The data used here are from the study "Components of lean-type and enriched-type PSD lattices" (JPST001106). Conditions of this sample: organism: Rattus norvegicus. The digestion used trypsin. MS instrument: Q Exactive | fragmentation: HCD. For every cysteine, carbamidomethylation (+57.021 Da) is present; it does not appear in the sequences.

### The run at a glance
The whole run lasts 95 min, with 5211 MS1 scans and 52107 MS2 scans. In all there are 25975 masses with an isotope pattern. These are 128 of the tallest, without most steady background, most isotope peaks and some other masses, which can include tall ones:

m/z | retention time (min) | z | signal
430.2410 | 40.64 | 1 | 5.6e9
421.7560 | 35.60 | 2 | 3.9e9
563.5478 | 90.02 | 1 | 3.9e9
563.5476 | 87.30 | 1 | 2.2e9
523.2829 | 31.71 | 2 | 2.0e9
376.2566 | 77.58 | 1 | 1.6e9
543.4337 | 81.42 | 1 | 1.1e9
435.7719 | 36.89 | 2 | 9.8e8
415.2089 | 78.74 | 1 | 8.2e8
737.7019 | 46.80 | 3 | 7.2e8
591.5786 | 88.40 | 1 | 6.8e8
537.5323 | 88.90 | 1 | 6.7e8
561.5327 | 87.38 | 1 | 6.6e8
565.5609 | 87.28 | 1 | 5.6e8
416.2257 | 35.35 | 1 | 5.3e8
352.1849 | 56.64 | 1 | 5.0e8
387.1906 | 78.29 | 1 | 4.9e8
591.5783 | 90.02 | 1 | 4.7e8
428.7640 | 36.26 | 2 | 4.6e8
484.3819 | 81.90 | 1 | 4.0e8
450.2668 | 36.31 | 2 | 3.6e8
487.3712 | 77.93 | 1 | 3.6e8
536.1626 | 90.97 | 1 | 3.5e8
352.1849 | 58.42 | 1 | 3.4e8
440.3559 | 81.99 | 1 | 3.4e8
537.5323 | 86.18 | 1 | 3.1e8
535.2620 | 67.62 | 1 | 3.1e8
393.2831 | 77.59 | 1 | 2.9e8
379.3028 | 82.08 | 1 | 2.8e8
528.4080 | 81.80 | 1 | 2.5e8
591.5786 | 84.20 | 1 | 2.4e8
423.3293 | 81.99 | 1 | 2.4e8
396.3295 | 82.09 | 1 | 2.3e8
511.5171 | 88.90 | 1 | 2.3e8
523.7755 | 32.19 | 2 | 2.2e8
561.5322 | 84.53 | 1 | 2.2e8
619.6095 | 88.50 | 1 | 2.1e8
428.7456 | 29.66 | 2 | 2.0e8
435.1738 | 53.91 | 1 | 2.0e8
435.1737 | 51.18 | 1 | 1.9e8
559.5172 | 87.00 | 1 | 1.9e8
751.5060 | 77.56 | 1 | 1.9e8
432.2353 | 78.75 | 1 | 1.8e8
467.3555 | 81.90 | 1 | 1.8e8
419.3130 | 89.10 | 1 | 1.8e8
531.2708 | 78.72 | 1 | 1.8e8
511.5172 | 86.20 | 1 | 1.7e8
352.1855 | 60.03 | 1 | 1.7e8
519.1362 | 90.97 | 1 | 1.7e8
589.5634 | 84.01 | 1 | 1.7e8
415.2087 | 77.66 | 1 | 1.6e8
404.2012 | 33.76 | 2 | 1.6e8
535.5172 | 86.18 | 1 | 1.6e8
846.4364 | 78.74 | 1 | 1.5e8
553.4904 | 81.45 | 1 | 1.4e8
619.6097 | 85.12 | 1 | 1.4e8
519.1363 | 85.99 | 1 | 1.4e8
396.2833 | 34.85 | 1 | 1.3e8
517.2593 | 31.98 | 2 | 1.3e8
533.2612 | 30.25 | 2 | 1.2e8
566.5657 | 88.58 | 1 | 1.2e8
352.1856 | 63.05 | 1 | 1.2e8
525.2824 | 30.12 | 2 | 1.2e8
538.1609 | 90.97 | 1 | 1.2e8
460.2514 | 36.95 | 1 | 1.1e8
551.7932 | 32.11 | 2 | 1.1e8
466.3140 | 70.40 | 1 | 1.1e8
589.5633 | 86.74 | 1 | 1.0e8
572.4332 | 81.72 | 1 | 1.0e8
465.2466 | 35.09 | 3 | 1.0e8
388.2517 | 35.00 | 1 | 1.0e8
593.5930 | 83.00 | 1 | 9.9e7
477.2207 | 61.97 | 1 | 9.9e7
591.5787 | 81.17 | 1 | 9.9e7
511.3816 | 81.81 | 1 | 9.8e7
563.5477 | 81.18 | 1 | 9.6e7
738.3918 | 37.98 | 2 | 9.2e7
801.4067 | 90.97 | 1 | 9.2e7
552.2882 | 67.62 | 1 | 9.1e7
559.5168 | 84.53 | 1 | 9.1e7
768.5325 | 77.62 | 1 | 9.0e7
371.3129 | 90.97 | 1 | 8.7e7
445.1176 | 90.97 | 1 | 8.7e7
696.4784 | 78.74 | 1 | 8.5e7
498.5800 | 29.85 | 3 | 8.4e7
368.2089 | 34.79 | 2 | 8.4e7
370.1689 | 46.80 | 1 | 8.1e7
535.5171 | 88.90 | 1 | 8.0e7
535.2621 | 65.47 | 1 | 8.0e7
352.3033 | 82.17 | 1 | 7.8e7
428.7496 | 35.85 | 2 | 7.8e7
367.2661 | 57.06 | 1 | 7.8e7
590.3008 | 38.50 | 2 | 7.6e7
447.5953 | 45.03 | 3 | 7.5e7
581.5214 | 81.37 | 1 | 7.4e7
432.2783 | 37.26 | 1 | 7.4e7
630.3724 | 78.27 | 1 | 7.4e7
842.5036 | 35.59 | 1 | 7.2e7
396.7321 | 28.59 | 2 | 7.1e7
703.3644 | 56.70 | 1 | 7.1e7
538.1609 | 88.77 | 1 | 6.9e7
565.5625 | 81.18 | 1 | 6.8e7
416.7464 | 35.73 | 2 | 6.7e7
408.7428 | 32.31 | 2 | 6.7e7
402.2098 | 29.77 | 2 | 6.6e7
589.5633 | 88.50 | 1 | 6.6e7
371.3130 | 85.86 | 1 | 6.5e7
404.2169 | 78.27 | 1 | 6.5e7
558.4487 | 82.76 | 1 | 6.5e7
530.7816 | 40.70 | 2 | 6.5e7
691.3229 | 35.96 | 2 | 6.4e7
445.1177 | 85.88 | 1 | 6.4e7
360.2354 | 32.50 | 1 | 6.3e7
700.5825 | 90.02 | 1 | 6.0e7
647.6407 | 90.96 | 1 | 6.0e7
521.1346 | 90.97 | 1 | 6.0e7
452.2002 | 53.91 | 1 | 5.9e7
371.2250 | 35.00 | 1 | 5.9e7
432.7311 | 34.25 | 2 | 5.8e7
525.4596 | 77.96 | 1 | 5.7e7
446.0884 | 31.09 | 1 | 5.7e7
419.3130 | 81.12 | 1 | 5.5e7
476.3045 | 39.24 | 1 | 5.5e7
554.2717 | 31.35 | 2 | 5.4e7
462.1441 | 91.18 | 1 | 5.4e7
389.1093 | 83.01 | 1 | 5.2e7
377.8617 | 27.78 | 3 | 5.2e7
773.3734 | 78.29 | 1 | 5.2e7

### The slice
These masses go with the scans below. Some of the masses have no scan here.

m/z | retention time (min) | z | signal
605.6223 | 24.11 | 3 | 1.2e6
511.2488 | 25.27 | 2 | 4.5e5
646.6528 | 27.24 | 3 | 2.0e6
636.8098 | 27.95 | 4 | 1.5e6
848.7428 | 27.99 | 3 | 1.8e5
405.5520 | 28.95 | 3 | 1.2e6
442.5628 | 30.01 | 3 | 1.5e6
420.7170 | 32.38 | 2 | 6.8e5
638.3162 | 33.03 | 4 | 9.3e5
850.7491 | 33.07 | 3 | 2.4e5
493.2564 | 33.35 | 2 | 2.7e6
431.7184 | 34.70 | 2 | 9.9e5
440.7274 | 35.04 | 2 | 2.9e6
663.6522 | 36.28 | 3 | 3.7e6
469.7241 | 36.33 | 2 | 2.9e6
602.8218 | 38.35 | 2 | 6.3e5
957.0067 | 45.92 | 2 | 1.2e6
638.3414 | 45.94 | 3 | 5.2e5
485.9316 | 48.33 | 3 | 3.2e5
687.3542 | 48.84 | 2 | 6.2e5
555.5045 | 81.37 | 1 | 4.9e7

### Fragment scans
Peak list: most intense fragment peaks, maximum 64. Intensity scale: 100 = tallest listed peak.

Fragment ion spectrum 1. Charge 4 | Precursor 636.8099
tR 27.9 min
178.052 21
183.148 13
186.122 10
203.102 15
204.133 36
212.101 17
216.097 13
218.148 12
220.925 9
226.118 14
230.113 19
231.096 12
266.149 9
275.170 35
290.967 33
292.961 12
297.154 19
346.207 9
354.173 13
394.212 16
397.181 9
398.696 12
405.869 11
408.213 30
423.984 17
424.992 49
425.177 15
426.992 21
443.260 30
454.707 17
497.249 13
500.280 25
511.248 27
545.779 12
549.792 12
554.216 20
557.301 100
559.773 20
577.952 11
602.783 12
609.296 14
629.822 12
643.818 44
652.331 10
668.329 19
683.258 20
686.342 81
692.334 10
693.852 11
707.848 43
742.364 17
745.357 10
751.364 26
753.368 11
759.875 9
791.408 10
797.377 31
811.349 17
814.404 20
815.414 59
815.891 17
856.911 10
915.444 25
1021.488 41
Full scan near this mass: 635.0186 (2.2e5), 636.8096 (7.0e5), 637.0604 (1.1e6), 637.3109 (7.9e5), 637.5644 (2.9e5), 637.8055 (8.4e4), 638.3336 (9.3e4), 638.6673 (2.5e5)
Assignment: TEGHEEKPLPPAQSQTQEGGPAAGK
Assignment confidence: confident, 99%
Fragment ions: y2-H2O (186.12) | a2 (203.10) | y2 (204.13) | internal GGP (212.10) | internal QS (216.10) | internal GPA (226.12) | internal QT (230.11) | b2 (231.10) | internal PPA (266.15) | y3 (275.17) | internal PAQ (297.15) | y4 (346.21) | a4 (397.18) | y9-H2O++ (398.70) | b11+++ (405.87) | b4 (425.18) | y5 (443.26) | b8++ (454.71) | y6 (500.28) | b9++ (511.25) | b5 (554.22) | y7 (557.30) | b10++ (559.77) | internal PPAQSQ (609.30) | b12++ (643.82) | y8-H2O (668.33) | b6 (683.26) | y8 (686.34) | b13++ (707.85) | b14-H2O++ (742.36) | b14++ (751.36) | y16-H2O++ (753.37) | y9-NH3 (797.38) | b7 (811.35) | y9 (814.40) | b16-H2O++ (856.91) | y10 (915.44) | b9 (1021.49)

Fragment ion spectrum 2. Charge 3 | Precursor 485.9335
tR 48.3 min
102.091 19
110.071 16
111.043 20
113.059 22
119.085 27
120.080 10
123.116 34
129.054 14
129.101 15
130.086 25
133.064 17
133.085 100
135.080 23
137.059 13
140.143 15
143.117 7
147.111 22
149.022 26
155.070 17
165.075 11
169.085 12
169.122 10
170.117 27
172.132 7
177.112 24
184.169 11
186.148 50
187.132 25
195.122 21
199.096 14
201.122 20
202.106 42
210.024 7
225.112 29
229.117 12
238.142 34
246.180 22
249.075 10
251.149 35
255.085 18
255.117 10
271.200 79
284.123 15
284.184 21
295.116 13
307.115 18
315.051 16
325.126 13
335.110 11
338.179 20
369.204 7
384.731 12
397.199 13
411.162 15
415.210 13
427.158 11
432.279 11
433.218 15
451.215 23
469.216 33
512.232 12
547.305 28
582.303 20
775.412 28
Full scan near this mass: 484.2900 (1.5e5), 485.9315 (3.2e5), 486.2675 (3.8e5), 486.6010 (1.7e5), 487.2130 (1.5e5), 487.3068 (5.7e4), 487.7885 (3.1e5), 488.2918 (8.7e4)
Assignment: LHSMIVDLDSVVK
Assignment confidence: confident, 99%
Fragment ions: H immonium (110.07) | y1-H2O (129.10) | y1-NH3 (130.09) | y1 (147.11) | y2 (246.18) | b2 (251.15) | b3 (338.18) | y4 (432.28) | b4 (469.22) | y5 (547.31) | b5 (582.30) | y7 (775.41)

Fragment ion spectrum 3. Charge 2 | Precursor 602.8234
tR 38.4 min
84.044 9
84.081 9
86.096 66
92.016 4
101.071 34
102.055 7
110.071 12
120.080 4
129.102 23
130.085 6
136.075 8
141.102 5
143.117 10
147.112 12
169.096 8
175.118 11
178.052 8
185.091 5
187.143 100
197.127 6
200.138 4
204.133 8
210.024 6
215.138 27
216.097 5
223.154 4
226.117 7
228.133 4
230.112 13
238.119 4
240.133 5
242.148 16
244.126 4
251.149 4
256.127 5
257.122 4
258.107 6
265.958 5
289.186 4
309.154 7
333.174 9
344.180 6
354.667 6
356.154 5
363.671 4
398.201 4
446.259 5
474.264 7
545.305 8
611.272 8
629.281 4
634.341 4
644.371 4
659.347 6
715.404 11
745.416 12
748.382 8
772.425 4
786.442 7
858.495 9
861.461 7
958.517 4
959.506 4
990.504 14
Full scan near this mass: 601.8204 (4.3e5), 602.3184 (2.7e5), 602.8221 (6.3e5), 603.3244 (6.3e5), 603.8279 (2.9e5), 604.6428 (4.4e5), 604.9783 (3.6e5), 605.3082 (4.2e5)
Assignment: TIELNSTIADK
Assignment confidence: confident, 99%
Fragment ions: E-H2O immonium (84.04) | K-NH3 immonium (84.08) | L/I immonium (86.10) | E immonium (102.06) | y1-H2O (129.10) | y1-NH3 (130.09) | y1 (147.11) | a2 (187.14) | b2-H2O (197.13) | internal LN-CO (200.14) | b2 (215.14) | internal LN (228.13) | y2-H2O (244.13) | y3 (333.17) | b3 (344.18) | y4 (446.26) | y6 (634.34) | y7 (748.38) | y8 (861.46) | y9 (990.50)

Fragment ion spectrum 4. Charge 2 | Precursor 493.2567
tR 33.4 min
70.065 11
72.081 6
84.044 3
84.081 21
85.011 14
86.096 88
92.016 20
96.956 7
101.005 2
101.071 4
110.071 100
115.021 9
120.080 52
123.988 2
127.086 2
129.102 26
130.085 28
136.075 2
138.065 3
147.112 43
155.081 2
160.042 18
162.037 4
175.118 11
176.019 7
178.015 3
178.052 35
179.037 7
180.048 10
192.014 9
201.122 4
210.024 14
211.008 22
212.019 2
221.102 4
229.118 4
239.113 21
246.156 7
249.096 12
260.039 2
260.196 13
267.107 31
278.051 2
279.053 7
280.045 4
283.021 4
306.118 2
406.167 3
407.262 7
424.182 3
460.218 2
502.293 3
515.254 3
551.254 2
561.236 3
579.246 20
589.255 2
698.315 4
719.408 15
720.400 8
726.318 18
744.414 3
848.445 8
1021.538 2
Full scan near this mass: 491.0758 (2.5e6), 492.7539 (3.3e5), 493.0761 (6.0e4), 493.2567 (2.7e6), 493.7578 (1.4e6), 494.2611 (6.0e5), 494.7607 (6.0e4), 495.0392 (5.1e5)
Assignment: HEGPSAFLK
Assignment confidence: confident, 99%
Fragment ions: P immonium (70.07) | E-H2O immonium (84.04) | K-NH3 immonium (84.08) | L/I immonium (86.10) | H immonium (110.07) | F immonium (120.08) | internal GP-CO (127.09) | y1-H2O (129.10) | y1-NH3 (130.09) | y1 (147.11) | internal GP (155.08) | a2 (239.11) | b2-H2O (249.10) | y2 (260.20) | b2 (267.11) | b3-H2O (306.12) | y3 (407.26) | a6 (551.25) | b6-H2O (561.24) | b6 (579.25) | y7 (719.41) | b7 (726.32) | y8 (848.45)

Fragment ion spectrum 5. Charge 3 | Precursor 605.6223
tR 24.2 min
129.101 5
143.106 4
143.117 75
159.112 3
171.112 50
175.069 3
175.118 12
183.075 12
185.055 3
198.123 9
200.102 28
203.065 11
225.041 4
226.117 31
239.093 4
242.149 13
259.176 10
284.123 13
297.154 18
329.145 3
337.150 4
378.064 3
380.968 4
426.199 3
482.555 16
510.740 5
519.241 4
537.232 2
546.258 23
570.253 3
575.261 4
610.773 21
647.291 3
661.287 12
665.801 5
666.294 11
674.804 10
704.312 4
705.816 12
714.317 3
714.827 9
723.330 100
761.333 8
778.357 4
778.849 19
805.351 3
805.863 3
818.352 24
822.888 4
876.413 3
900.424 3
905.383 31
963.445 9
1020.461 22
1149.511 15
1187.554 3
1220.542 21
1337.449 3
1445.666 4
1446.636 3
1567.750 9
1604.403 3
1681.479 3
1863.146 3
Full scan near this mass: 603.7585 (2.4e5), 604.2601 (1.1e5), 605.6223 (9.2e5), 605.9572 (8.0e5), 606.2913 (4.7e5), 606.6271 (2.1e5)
Assignment: AVAQPQAEGSSKDGQGER
Assignment confidence: confident, 99%
Fragment ions: a2 (143.12) | b2 (171.11) | internal SS (175.07) | y1 (175.12) | internal QP-CO (198.12) | internal AQ (200.10) | internal QP (226.12) | b3 (242.15) | internal AQP (297.15) | internal QAE (329.15) | internal PQAE (426.20) | y10++ (510.74) | y5 (546.26) | internal PQAEGS (570.25) | y11++ (575.26) | y12++ (610.77) | y6 (661.29) | y13-H2O++ (665.80) | y13-NH3++ (666.29) | y13++ (674.80) | y14-H2O++ (714.32) | y14++ (723.33) | y15-H2O++ (778.36) | y15-NH3++ (778.85) | y16++ (822.89) | y8 (876.41) | y9 (963.45) | y10 (1020.46) | y11 (1149.51) | y12 (1220.54) | y14 (1445.67)

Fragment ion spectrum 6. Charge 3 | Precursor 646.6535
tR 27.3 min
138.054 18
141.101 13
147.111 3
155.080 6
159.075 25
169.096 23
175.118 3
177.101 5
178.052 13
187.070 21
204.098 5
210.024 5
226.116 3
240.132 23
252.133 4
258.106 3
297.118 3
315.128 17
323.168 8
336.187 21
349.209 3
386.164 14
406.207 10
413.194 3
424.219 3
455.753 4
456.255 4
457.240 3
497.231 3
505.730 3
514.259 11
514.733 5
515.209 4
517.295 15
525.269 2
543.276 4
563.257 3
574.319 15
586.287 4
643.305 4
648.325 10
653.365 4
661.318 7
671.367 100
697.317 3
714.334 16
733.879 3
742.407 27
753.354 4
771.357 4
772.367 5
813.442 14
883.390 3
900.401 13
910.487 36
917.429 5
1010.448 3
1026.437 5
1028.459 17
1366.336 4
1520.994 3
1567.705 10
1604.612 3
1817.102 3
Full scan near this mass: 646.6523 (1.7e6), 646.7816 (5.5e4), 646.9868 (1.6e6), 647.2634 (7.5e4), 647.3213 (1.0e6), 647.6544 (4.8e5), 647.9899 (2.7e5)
Assignment: DAQAEKQEQPAAPGPATTK
Assignment confidence: confident, 99%
Fragment ions: internal PA-CO (141.10) | y1 (147.11) | internal PG (155.08) | a2 (159.08) | internal PA (169.10) | b2 (187.07) | internal QP (226.12) | internal PAA (240.13) | internal PGP (252.13) | internal QE (258.11) | b3-H2O (297.12) | b3 (315.13) | internal APGP (323.17) | y7++ (336.19) | y3 (349.21) | b4 (386.16) | internal PGPAT (424.22) | y10++ (455.75) | y10++ iso1 (456.26) | internal QAEK (457.24) | b9-H2O++ (505.73) | internal KQEQ (514.26) | b9++ (514.73) | b5 (515.21) | y5 (517.30) | b10++ (563.26) | y6 (574.32) | b6 (643.31) | y13++ (648.33) | y7-H2O (653.37) | y7 (671.37) | y8 (742.41) | b7-H2O (753.35) | b7 (771.36) | y9 (813.44) | b8-NH3 (883.39) | b8 (900.40) | y10 (910.49) | b9-H2O (1010.45) | b9 (1028.46)

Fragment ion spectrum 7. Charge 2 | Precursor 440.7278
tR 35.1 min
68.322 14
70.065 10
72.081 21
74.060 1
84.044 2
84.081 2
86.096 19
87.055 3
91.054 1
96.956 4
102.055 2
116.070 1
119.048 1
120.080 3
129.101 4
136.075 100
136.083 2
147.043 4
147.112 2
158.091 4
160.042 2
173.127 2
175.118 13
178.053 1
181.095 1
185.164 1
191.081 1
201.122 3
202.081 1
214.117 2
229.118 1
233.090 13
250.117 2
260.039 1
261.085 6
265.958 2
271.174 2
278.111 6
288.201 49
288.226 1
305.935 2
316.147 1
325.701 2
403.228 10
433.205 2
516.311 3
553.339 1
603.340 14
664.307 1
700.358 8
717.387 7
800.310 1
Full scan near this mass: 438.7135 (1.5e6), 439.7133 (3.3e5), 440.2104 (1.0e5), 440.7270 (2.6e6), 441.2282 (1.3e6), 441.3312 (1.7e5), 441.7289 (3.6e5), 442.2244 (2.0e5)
Assignment: YNSLDLR
Assignment confidence: confident, 99%
Fragment ions: L/I immonium (86.10) | N immonium (87.06) | Y immonium (136.08) | y1-NH3 (158.09) | internal SL-CO (173.13) | y1 (175.12) | internal SL (201.12) | internal NS (202.08) | internal LD (229.12) | a2 (250.12) | b2-NH3 (261.09) | y2-NH3 (271.17) | b2 (278.11) | y2 (288.20) | internal SLD (316.15) | y3 (403.23) | y4 (516.31) | y5 (603.34) | y6-NH3 (700.36) | y6 (717.39)

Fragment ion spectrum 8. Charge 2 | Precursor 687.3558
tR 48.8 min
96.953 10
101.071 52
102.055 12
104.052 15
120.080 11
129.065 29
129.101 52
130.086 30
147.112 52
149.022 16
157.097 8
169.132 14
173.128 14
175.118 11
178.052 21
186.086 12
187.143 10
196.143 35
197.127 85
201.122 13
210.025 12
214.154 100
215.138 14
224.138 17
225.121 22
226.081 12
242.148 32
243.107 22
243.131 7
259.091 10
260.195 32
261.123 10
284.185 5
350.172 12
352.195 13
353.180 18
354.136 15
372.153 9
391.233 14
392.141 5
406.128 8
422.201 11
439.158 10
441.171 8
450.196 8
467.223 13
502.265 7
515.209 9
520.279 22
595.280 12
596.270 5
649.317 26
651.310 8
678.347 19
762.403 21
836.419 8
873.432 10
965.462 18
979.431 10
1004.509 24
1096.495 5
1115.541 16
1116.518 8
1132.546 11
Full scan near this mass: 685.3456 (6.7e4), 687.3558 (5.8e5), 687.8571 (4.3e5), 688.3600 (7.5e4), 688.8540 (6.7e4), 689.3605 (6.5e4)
Assignment: QIQNQLEEMLK
Assignment confidence: confident, 99%
Fragment ions: a1 (101.07) | E immonium (102.06) | M immonium (104.05) | y1-H2O (129.10) | y1-NH3 (130.09) | y1 (147.11) | a2 (214.15) | internal LE-CO (215.14) | b2-H2O (224.14) | b2-NH3 (225.12) | b2 (242.15) | internal QN (243.11) | internal LE (243.13) | internal EE (259.09) | y2 (260.20) | b3-H2O (352.20) | b3-NH3 (353.18) | y3 (391.23) | b4-NH3 (467.22) | y4-H2O (502.27) | y4 (520.28) | b5-NH3 (595.28) | y5 (649.32) | prec-H2O++ (678.35) | y6 (762.40) | b7-H2O (836.42) | y7-NH3 (873.43) | b8-H2O (965.46) | y8 (1004.51) | b9-H2O (1096.50) | y9-NH3 (1115.54) | y9 (1132.55)

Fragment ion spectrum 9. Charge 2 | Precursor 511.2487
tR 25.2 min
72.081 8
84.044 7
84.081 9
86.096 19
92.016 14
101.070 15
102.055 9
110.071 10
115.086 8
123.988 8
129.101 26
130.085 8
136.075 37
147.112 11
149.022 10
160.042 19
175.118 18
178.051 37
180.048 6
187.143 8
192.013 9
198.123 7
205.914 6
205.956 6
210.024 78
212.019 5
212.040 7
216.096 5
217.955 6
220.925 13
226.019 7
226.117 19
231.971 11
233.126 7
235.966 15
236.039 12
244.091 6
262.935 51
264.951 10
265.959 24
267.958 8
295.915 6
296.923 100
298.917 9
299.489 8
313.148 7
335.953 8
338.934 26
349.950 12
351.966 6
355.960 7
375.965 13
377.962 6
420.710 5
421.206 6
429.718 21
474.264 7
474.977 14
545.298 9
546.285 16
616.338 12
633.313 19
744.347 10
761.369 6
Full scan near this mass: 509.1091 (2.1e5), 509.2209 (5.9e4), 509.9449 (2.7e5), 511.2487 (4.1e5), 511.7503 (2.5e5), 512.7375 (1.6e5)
Assignment: YPQSPTNSK
Assignment confidence: confident, 99%
Fragment ions: Q-NH3 immonium (84.04) | K-NH3 immonium (84.08) | Q immonium (101.07) | y1-H2O (129.10) | y1-NH3 (130.09) | Y immonium (136.08) | y1 (147.11) | a2 (233.13) | y8-H2O++ (420.71) | y8-NH3++ (421.21) | y8++ (429.72) | y5 (546.29) | y6 (633.31) | y7-NH3 (744.35) | y7 (761.37)

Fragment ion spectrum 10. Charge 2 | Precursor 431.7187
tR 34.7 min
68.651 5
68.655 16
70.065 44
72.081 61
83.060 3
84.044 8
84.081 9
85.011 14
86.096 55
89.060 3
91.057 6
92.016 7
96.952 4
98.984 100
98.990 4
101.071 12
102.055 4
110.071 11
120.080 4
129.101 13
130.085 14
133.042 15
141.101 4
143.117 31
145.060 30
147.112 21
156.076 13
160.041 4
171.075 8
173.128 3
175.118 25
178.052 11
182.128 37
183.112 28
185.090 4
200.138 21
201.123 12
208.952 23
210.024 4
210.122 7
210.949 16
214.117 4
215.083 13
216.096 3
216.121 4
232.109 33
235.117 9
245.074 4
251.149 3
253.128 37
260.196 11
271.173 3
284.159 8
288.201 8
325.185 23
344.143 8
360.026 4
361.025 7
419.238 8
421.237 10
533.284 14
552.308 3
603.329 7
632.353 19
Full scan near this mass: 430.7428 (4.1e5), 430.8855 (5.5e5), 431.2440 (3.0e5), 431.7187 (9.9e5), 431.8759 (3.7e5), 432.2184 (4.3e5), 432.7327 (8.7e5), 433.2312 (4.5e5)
Assignment: QMEDVLK
Assignment confidence: probable, 90%
Fragment ions: V immonium (72.08) | E-H2O immonium (84.04) | K-NH3 immonium (84.08) | L/I immonium (86.10) | a1 (101.07) | E immonium (102.06) | y1-H2O (129.10) | y1-NH3 (130.09) | y1 (147.11) | a2 (232.11) | y2 (260.20) | internal EDV (344.14) | y5 (603.33)

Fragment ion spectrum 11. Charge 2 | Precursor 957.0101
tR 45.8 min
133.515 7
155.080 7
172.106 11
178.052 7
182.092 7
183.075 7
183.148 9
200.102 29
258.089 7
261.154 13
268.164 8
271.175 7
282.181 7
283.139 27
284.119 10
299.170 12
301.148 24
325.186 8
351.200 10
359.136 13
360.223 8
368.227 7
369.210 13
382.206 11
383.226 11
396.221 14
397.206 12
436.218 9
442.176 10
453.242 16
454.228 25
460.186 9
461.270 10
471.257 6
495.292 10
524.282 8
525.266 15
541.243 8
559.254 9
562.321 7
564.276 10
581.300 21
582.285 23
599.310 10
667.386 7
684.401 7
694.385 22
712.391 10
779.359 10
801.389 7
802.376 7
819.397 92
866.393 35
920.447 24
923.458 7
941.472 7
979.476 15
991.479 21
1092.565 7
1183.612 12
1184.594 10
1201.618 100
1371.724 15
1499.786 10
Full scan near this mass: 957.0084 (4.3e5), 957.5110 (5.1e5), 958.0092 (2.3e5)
Assignment: QATLGAGLPIATPCTTVNK
Assignment confidence: confident, 99%
Fragment ions: a2 (172.11) | b2-H2O (182.09) | b2-NH3 (183.08) | b2 (200.10) | internal PC (258.09) | y2 (261.15) | internal GLP (268.16) | internal PIA (282.18) | b3-H2O (283.14) | b3-NH3 (284.12) | internal LGAG (299.17) | b3 (301.15) | internal TPC (359.14) | y3 (360.22) | internal PIAT (383.23) | b4-H2O (396.22) | b4-NH3 (397.21) | b5-H2O (453.24) | b5-NH3 (454.23) | internal TPCT (460.19) | y4 (461.27) | b5 (471.26) | b6-H2O (524.28) | b6-NH3 (525.27) | internal PCTTV (559.25) | y5 (562.32) | b7-H2O (581.30) | b7-NH3 (582.29) | b7 (599.31) | a8 (684.40) | b8-H2O (694.39) | b8 (712.39) | y7-H2O (801.39) | y7-NH3 (802.38) | y7 (819.40) | y8 (920.45) | y9 (991.48) | y11-H2O (1183.61) | y11-NH3 (1184.59) | y11 (1201.62) | y13 (1371.72) | y15 (1499.79)

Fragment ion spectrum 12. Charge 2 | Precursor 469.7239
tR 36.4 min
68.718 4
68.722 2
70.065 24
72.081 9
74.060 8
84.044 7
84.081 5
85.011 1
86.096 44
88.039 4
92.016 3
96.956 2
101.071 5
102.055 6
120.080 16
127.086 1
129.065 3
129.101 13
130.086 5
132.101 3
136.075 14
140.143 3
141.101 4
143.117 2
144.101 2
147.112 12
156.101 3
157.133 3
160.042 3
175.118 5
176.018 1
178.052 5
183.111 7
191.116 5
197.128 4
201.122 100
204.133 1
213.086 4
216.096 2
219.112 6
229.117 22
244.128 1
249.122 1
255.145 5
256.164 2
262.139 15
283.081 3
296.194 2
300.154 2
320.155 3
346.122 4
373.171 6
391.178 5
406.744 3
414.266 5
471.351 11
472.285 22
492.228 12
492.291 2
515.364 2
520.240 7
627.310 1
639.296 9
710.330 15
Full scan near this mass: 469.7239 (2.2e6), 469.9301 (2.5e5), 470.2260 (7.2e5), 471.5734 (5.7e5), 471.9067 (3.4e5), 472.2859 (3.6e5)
Assignment: DLAFTEDK
Assignment confidence: confident, 99%
Fragment ions: T immonium (74.06) | E-H2O immonium (84.04) | K-NH3 immonium (84.08) | L/I immonium (86.10) | a1 (88.04) | E immonium (102.06) | F immonium (120.08) | y1-H2O (129.10) | y1-NH3 (130.09) | y1 (147.11) | internal AF-CO (191.12) | a2 (201.12) | internal AF (219.11) | b2 (229.12) | y2-H2O (244.13) | internal FT (249.12) | y2 (262.14) | b3 (300.15) | y5++ (320.16) | internal TED (346.12) | y3-H2O (373.17) | y3 (391.18) | y4 (492.23) | y5 (639.30) | y6 (710.33)

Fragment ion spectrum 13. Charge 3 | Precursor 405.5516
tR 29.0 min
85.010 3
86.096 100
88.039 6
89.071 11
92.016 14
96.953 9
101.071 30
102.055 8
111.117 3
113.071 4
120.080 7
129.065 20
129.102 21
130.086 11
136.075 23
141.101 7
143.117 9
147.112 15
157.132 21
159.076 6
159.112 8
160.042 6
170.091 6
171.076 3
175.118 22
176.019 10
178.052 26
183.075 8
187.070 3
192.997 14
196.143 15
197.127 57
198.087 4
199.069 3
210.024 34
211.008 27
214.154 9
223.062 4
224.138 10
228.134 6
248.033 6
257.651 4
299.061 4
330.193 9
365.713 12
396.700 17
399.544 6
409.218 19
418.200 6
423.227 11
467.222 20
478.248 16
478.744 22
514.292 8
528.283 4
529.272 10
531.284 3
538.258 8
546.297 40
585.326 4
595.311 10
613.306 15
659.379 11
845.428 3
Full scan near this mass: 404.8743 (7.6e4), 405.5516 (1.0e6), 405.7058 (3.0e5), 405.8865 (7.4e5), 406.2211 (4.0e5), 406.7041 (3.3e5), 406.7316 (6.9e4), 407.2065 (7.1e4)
Assignment: QIQDAINREK
Assignment confidence: confident, 99%
Fragment ions: L/I immonium (86.10) | D immonium (88.04) | a1 (101.07) | E immonium (102.06) | y1-H2O (129.10) | y1-NH3 (130.09) | y1 (147.11) | a2 (214.15) | b2-H2O (224.14) | y5++ (330.19) | y6++ (365.71) | prec-H2O+++ (399.54) | y7++ (423.23) | b4-H2O (467.22) | y8-H2O++ (478.25) | y8-NH3++ (478.74) | y4-H2O (528.28) | y4-NH3 (529.27) | b5-H2O (538.26) | y4 (546.30) | y5 (659.38)

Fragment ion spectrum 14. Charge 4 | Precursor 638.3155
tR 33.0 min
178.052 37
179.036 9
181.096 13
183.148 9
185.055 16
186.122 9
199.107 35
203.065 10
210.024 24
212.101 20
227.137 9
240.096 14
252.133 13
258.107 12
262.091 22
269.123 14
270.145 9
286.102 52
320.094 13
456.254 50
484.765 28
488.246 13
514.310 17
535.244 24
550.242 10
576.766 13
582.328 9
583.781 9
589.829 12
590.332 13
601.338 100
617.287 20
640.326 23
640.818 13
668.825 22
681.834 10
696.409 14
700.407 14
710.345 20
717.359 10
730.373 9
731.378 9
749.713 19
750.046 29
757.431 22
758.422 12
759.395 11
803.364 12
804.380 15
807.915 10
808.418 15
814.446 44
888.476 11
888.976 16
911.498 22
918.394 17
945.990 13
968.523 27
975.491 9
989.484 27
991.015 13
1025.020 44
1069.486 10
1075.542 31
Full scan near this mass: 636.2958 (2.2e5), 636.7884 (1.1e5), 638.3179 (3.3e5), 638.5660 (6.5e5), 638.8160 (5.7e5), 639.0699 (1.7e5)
Assignment: DSTPTASDSQRPEPLGPGGVSGRPGK
Assignment confidence: confident, 99%
Fragment ions: internal TP-H2O (181.10) | b2-H2O (185.06) | y2-H2O (186.12) | internal TP (199.11) | b2 (203.07) | internal GPG (212.10) | internal PTA-H2O (252.13) | internal GPGG (269.12) | internal PTA (270.15) | b3-H2O (286.10) | y10++ (456.25) | y11++ (484.77) | y5 (514.31) | y13++ (589.83) | y13++ iso1 (590.33) | y6 (601.34) | y7 (700.41) | y22+++ (717.36) | y23+++ (749.71) | y23+++ iso1 (750.05) | y8 (757.43) | y9 (814.45) | y18++ (888.48) | y18++ iso1 (888.98) | y10 (911.50) | y19++ (945.99) | y11 (968.52) | y21++ (1025.02) | y22++ (1075.54)

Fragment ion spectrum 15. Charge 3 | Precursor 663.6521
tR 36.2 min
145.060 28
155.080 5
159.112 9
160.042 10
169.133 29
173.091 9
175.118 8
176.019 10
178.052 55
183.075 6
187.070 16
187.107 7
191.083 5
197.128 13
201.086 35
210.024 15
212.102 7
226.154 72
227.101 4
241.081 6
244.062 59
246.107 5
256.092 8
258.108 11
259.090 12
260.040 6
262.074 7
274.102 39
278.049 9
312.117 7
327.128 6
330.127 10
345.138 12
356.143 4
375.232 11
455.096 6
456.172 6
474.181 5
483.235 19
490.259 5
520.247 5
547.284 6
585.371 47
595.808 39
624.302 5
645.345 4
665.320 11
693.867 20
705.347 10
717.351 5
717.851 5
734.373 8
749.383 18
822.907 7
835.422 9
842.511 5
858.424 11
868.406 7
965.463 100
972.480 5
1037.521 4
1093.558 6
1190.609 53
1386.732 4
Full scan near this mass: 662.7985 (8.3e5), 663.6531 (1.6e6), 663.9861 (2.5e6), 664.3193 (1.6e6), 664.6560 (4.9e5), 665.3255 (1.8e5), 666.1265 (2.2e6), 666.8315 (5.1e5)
Assignment: SGEAEEPVPKPYSQDLSR
Assignment confidence: confident, 99%
Fragment ions: b2 (145.06) | internal PV-CO (169.13) | internal EA-CO (173.09) | y1 (175.12) | internal EA-H2O (183.08) | internal GE (187.07) | internal PV (197.13) | internal EA (201.09) | internal PK (226.15) | internal EP (227.10) | internal EE-H2O (241.08) | a3 (246.11) | b3-H2O (256.09) | internal GEA (258.11) | internal EE (259.09) | b3 (274.10) | internal EAE-H2O (312.12) | b4-H2O (327.13) | internal EAE (330.13) | b4 (345.14) | internal EEP (356.14) | y3 (375.23) | b5-H2O (456.17) | b5 (474.18) | y8++ (483.24) | y4 (490.26) | y9++ (547.28) | y10++ (595.81) | y11++ (645.35) | y12++ (693.87) | y6 (705.35) | y13-H2O++ (749.38) | y14++ (822.91) | y15++ (858.42) | y7 (868.41) | y8 (965.46) | y9 (1093.56) | y10 (1190.61) | y12 (1386.73)

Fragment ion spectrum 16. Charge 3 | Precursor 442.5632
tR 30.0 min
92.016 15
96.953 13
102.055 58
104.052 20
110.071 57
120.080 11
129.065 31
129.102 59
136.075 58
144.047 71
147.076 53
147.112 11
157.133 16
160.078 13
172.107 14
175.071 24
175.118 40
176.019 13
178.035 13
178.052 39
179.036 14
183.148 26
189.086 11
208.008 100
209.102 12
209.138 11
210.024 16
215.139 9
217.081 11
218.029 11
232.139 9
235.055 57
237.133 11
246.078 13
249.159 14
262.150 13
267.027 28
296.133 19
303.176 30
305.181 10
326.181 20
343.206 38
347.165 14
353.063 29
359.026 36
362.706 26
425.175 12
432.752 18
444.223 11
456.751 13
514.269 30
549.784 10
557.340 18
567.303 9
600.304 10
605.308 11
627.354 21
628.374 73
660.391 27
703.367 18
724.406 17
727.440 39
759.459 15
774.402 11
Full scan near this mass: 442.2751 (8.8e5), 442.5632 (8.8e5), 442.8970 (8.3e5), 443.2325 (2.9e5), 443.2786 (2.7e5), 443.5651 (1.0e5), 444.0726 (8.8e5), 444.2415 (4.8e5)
Assignment: SSESAHVATLPAR
Assignment confidence: confident, 99%
Fragment ions: E immonium (102.06) | H immonium (110.07) | a2 (147.08) | y3++ (172.11) | b2 (175.07) | y1 (175.12) | internal SAH (296.13) | y3-NH3 (326.18) | y3 (343.21) | internal ESAH (425.18) | y8++ (432.75) | y5 (557.34) | y11-H2O++ (567.30) | y6 (628.37) | y7 (727.44)

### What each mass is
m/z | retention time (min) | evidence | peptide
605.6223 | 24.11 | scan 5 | AVAQPQAEGSSKDGQGER
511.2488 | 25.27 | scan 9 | YPQSPTNSK
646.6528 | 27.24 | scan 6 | DAQAEKQEQPAAPGPATTK
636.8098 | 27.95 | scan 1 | TEGHEEKPLPPAQSQTQEGGPAAGK
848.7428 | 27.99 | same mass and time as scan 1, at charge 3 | TEGHEEKPLPPAQSQTQEGGPAAGK
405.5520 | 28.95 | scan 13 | QIQDAINREK
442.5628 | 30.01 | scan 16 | SSESAHVATLPAR
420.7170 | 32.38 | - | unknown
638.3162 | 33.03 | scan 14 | DSTPTASDSQRPEPLGPGGVSGRPGK
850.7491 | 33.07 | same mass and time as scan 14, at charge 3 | DSTPTASDSQRPEPLGPGGVSGRPGK
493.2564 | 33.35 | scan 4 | HEGPSAFLK
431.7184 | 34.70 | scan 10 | QMEDVLK
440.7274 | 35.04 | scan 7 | YNSLDLR
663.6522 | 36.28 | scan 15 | SGEAEEPVPKPYSQDLSR
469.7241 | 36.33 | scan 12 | DLAFTEDK
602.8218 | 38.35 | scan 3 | TIELNSTIADK
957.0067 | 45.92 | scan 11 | QATLGAGLPIATPCTTVNK
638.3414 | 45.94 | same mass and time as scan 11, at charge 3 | QATLGAGLPIATPCTTVNK
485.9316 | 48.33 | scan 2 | LHSMIVDLDSVVK
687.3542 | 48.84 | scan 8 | QIQNQLEEMLK
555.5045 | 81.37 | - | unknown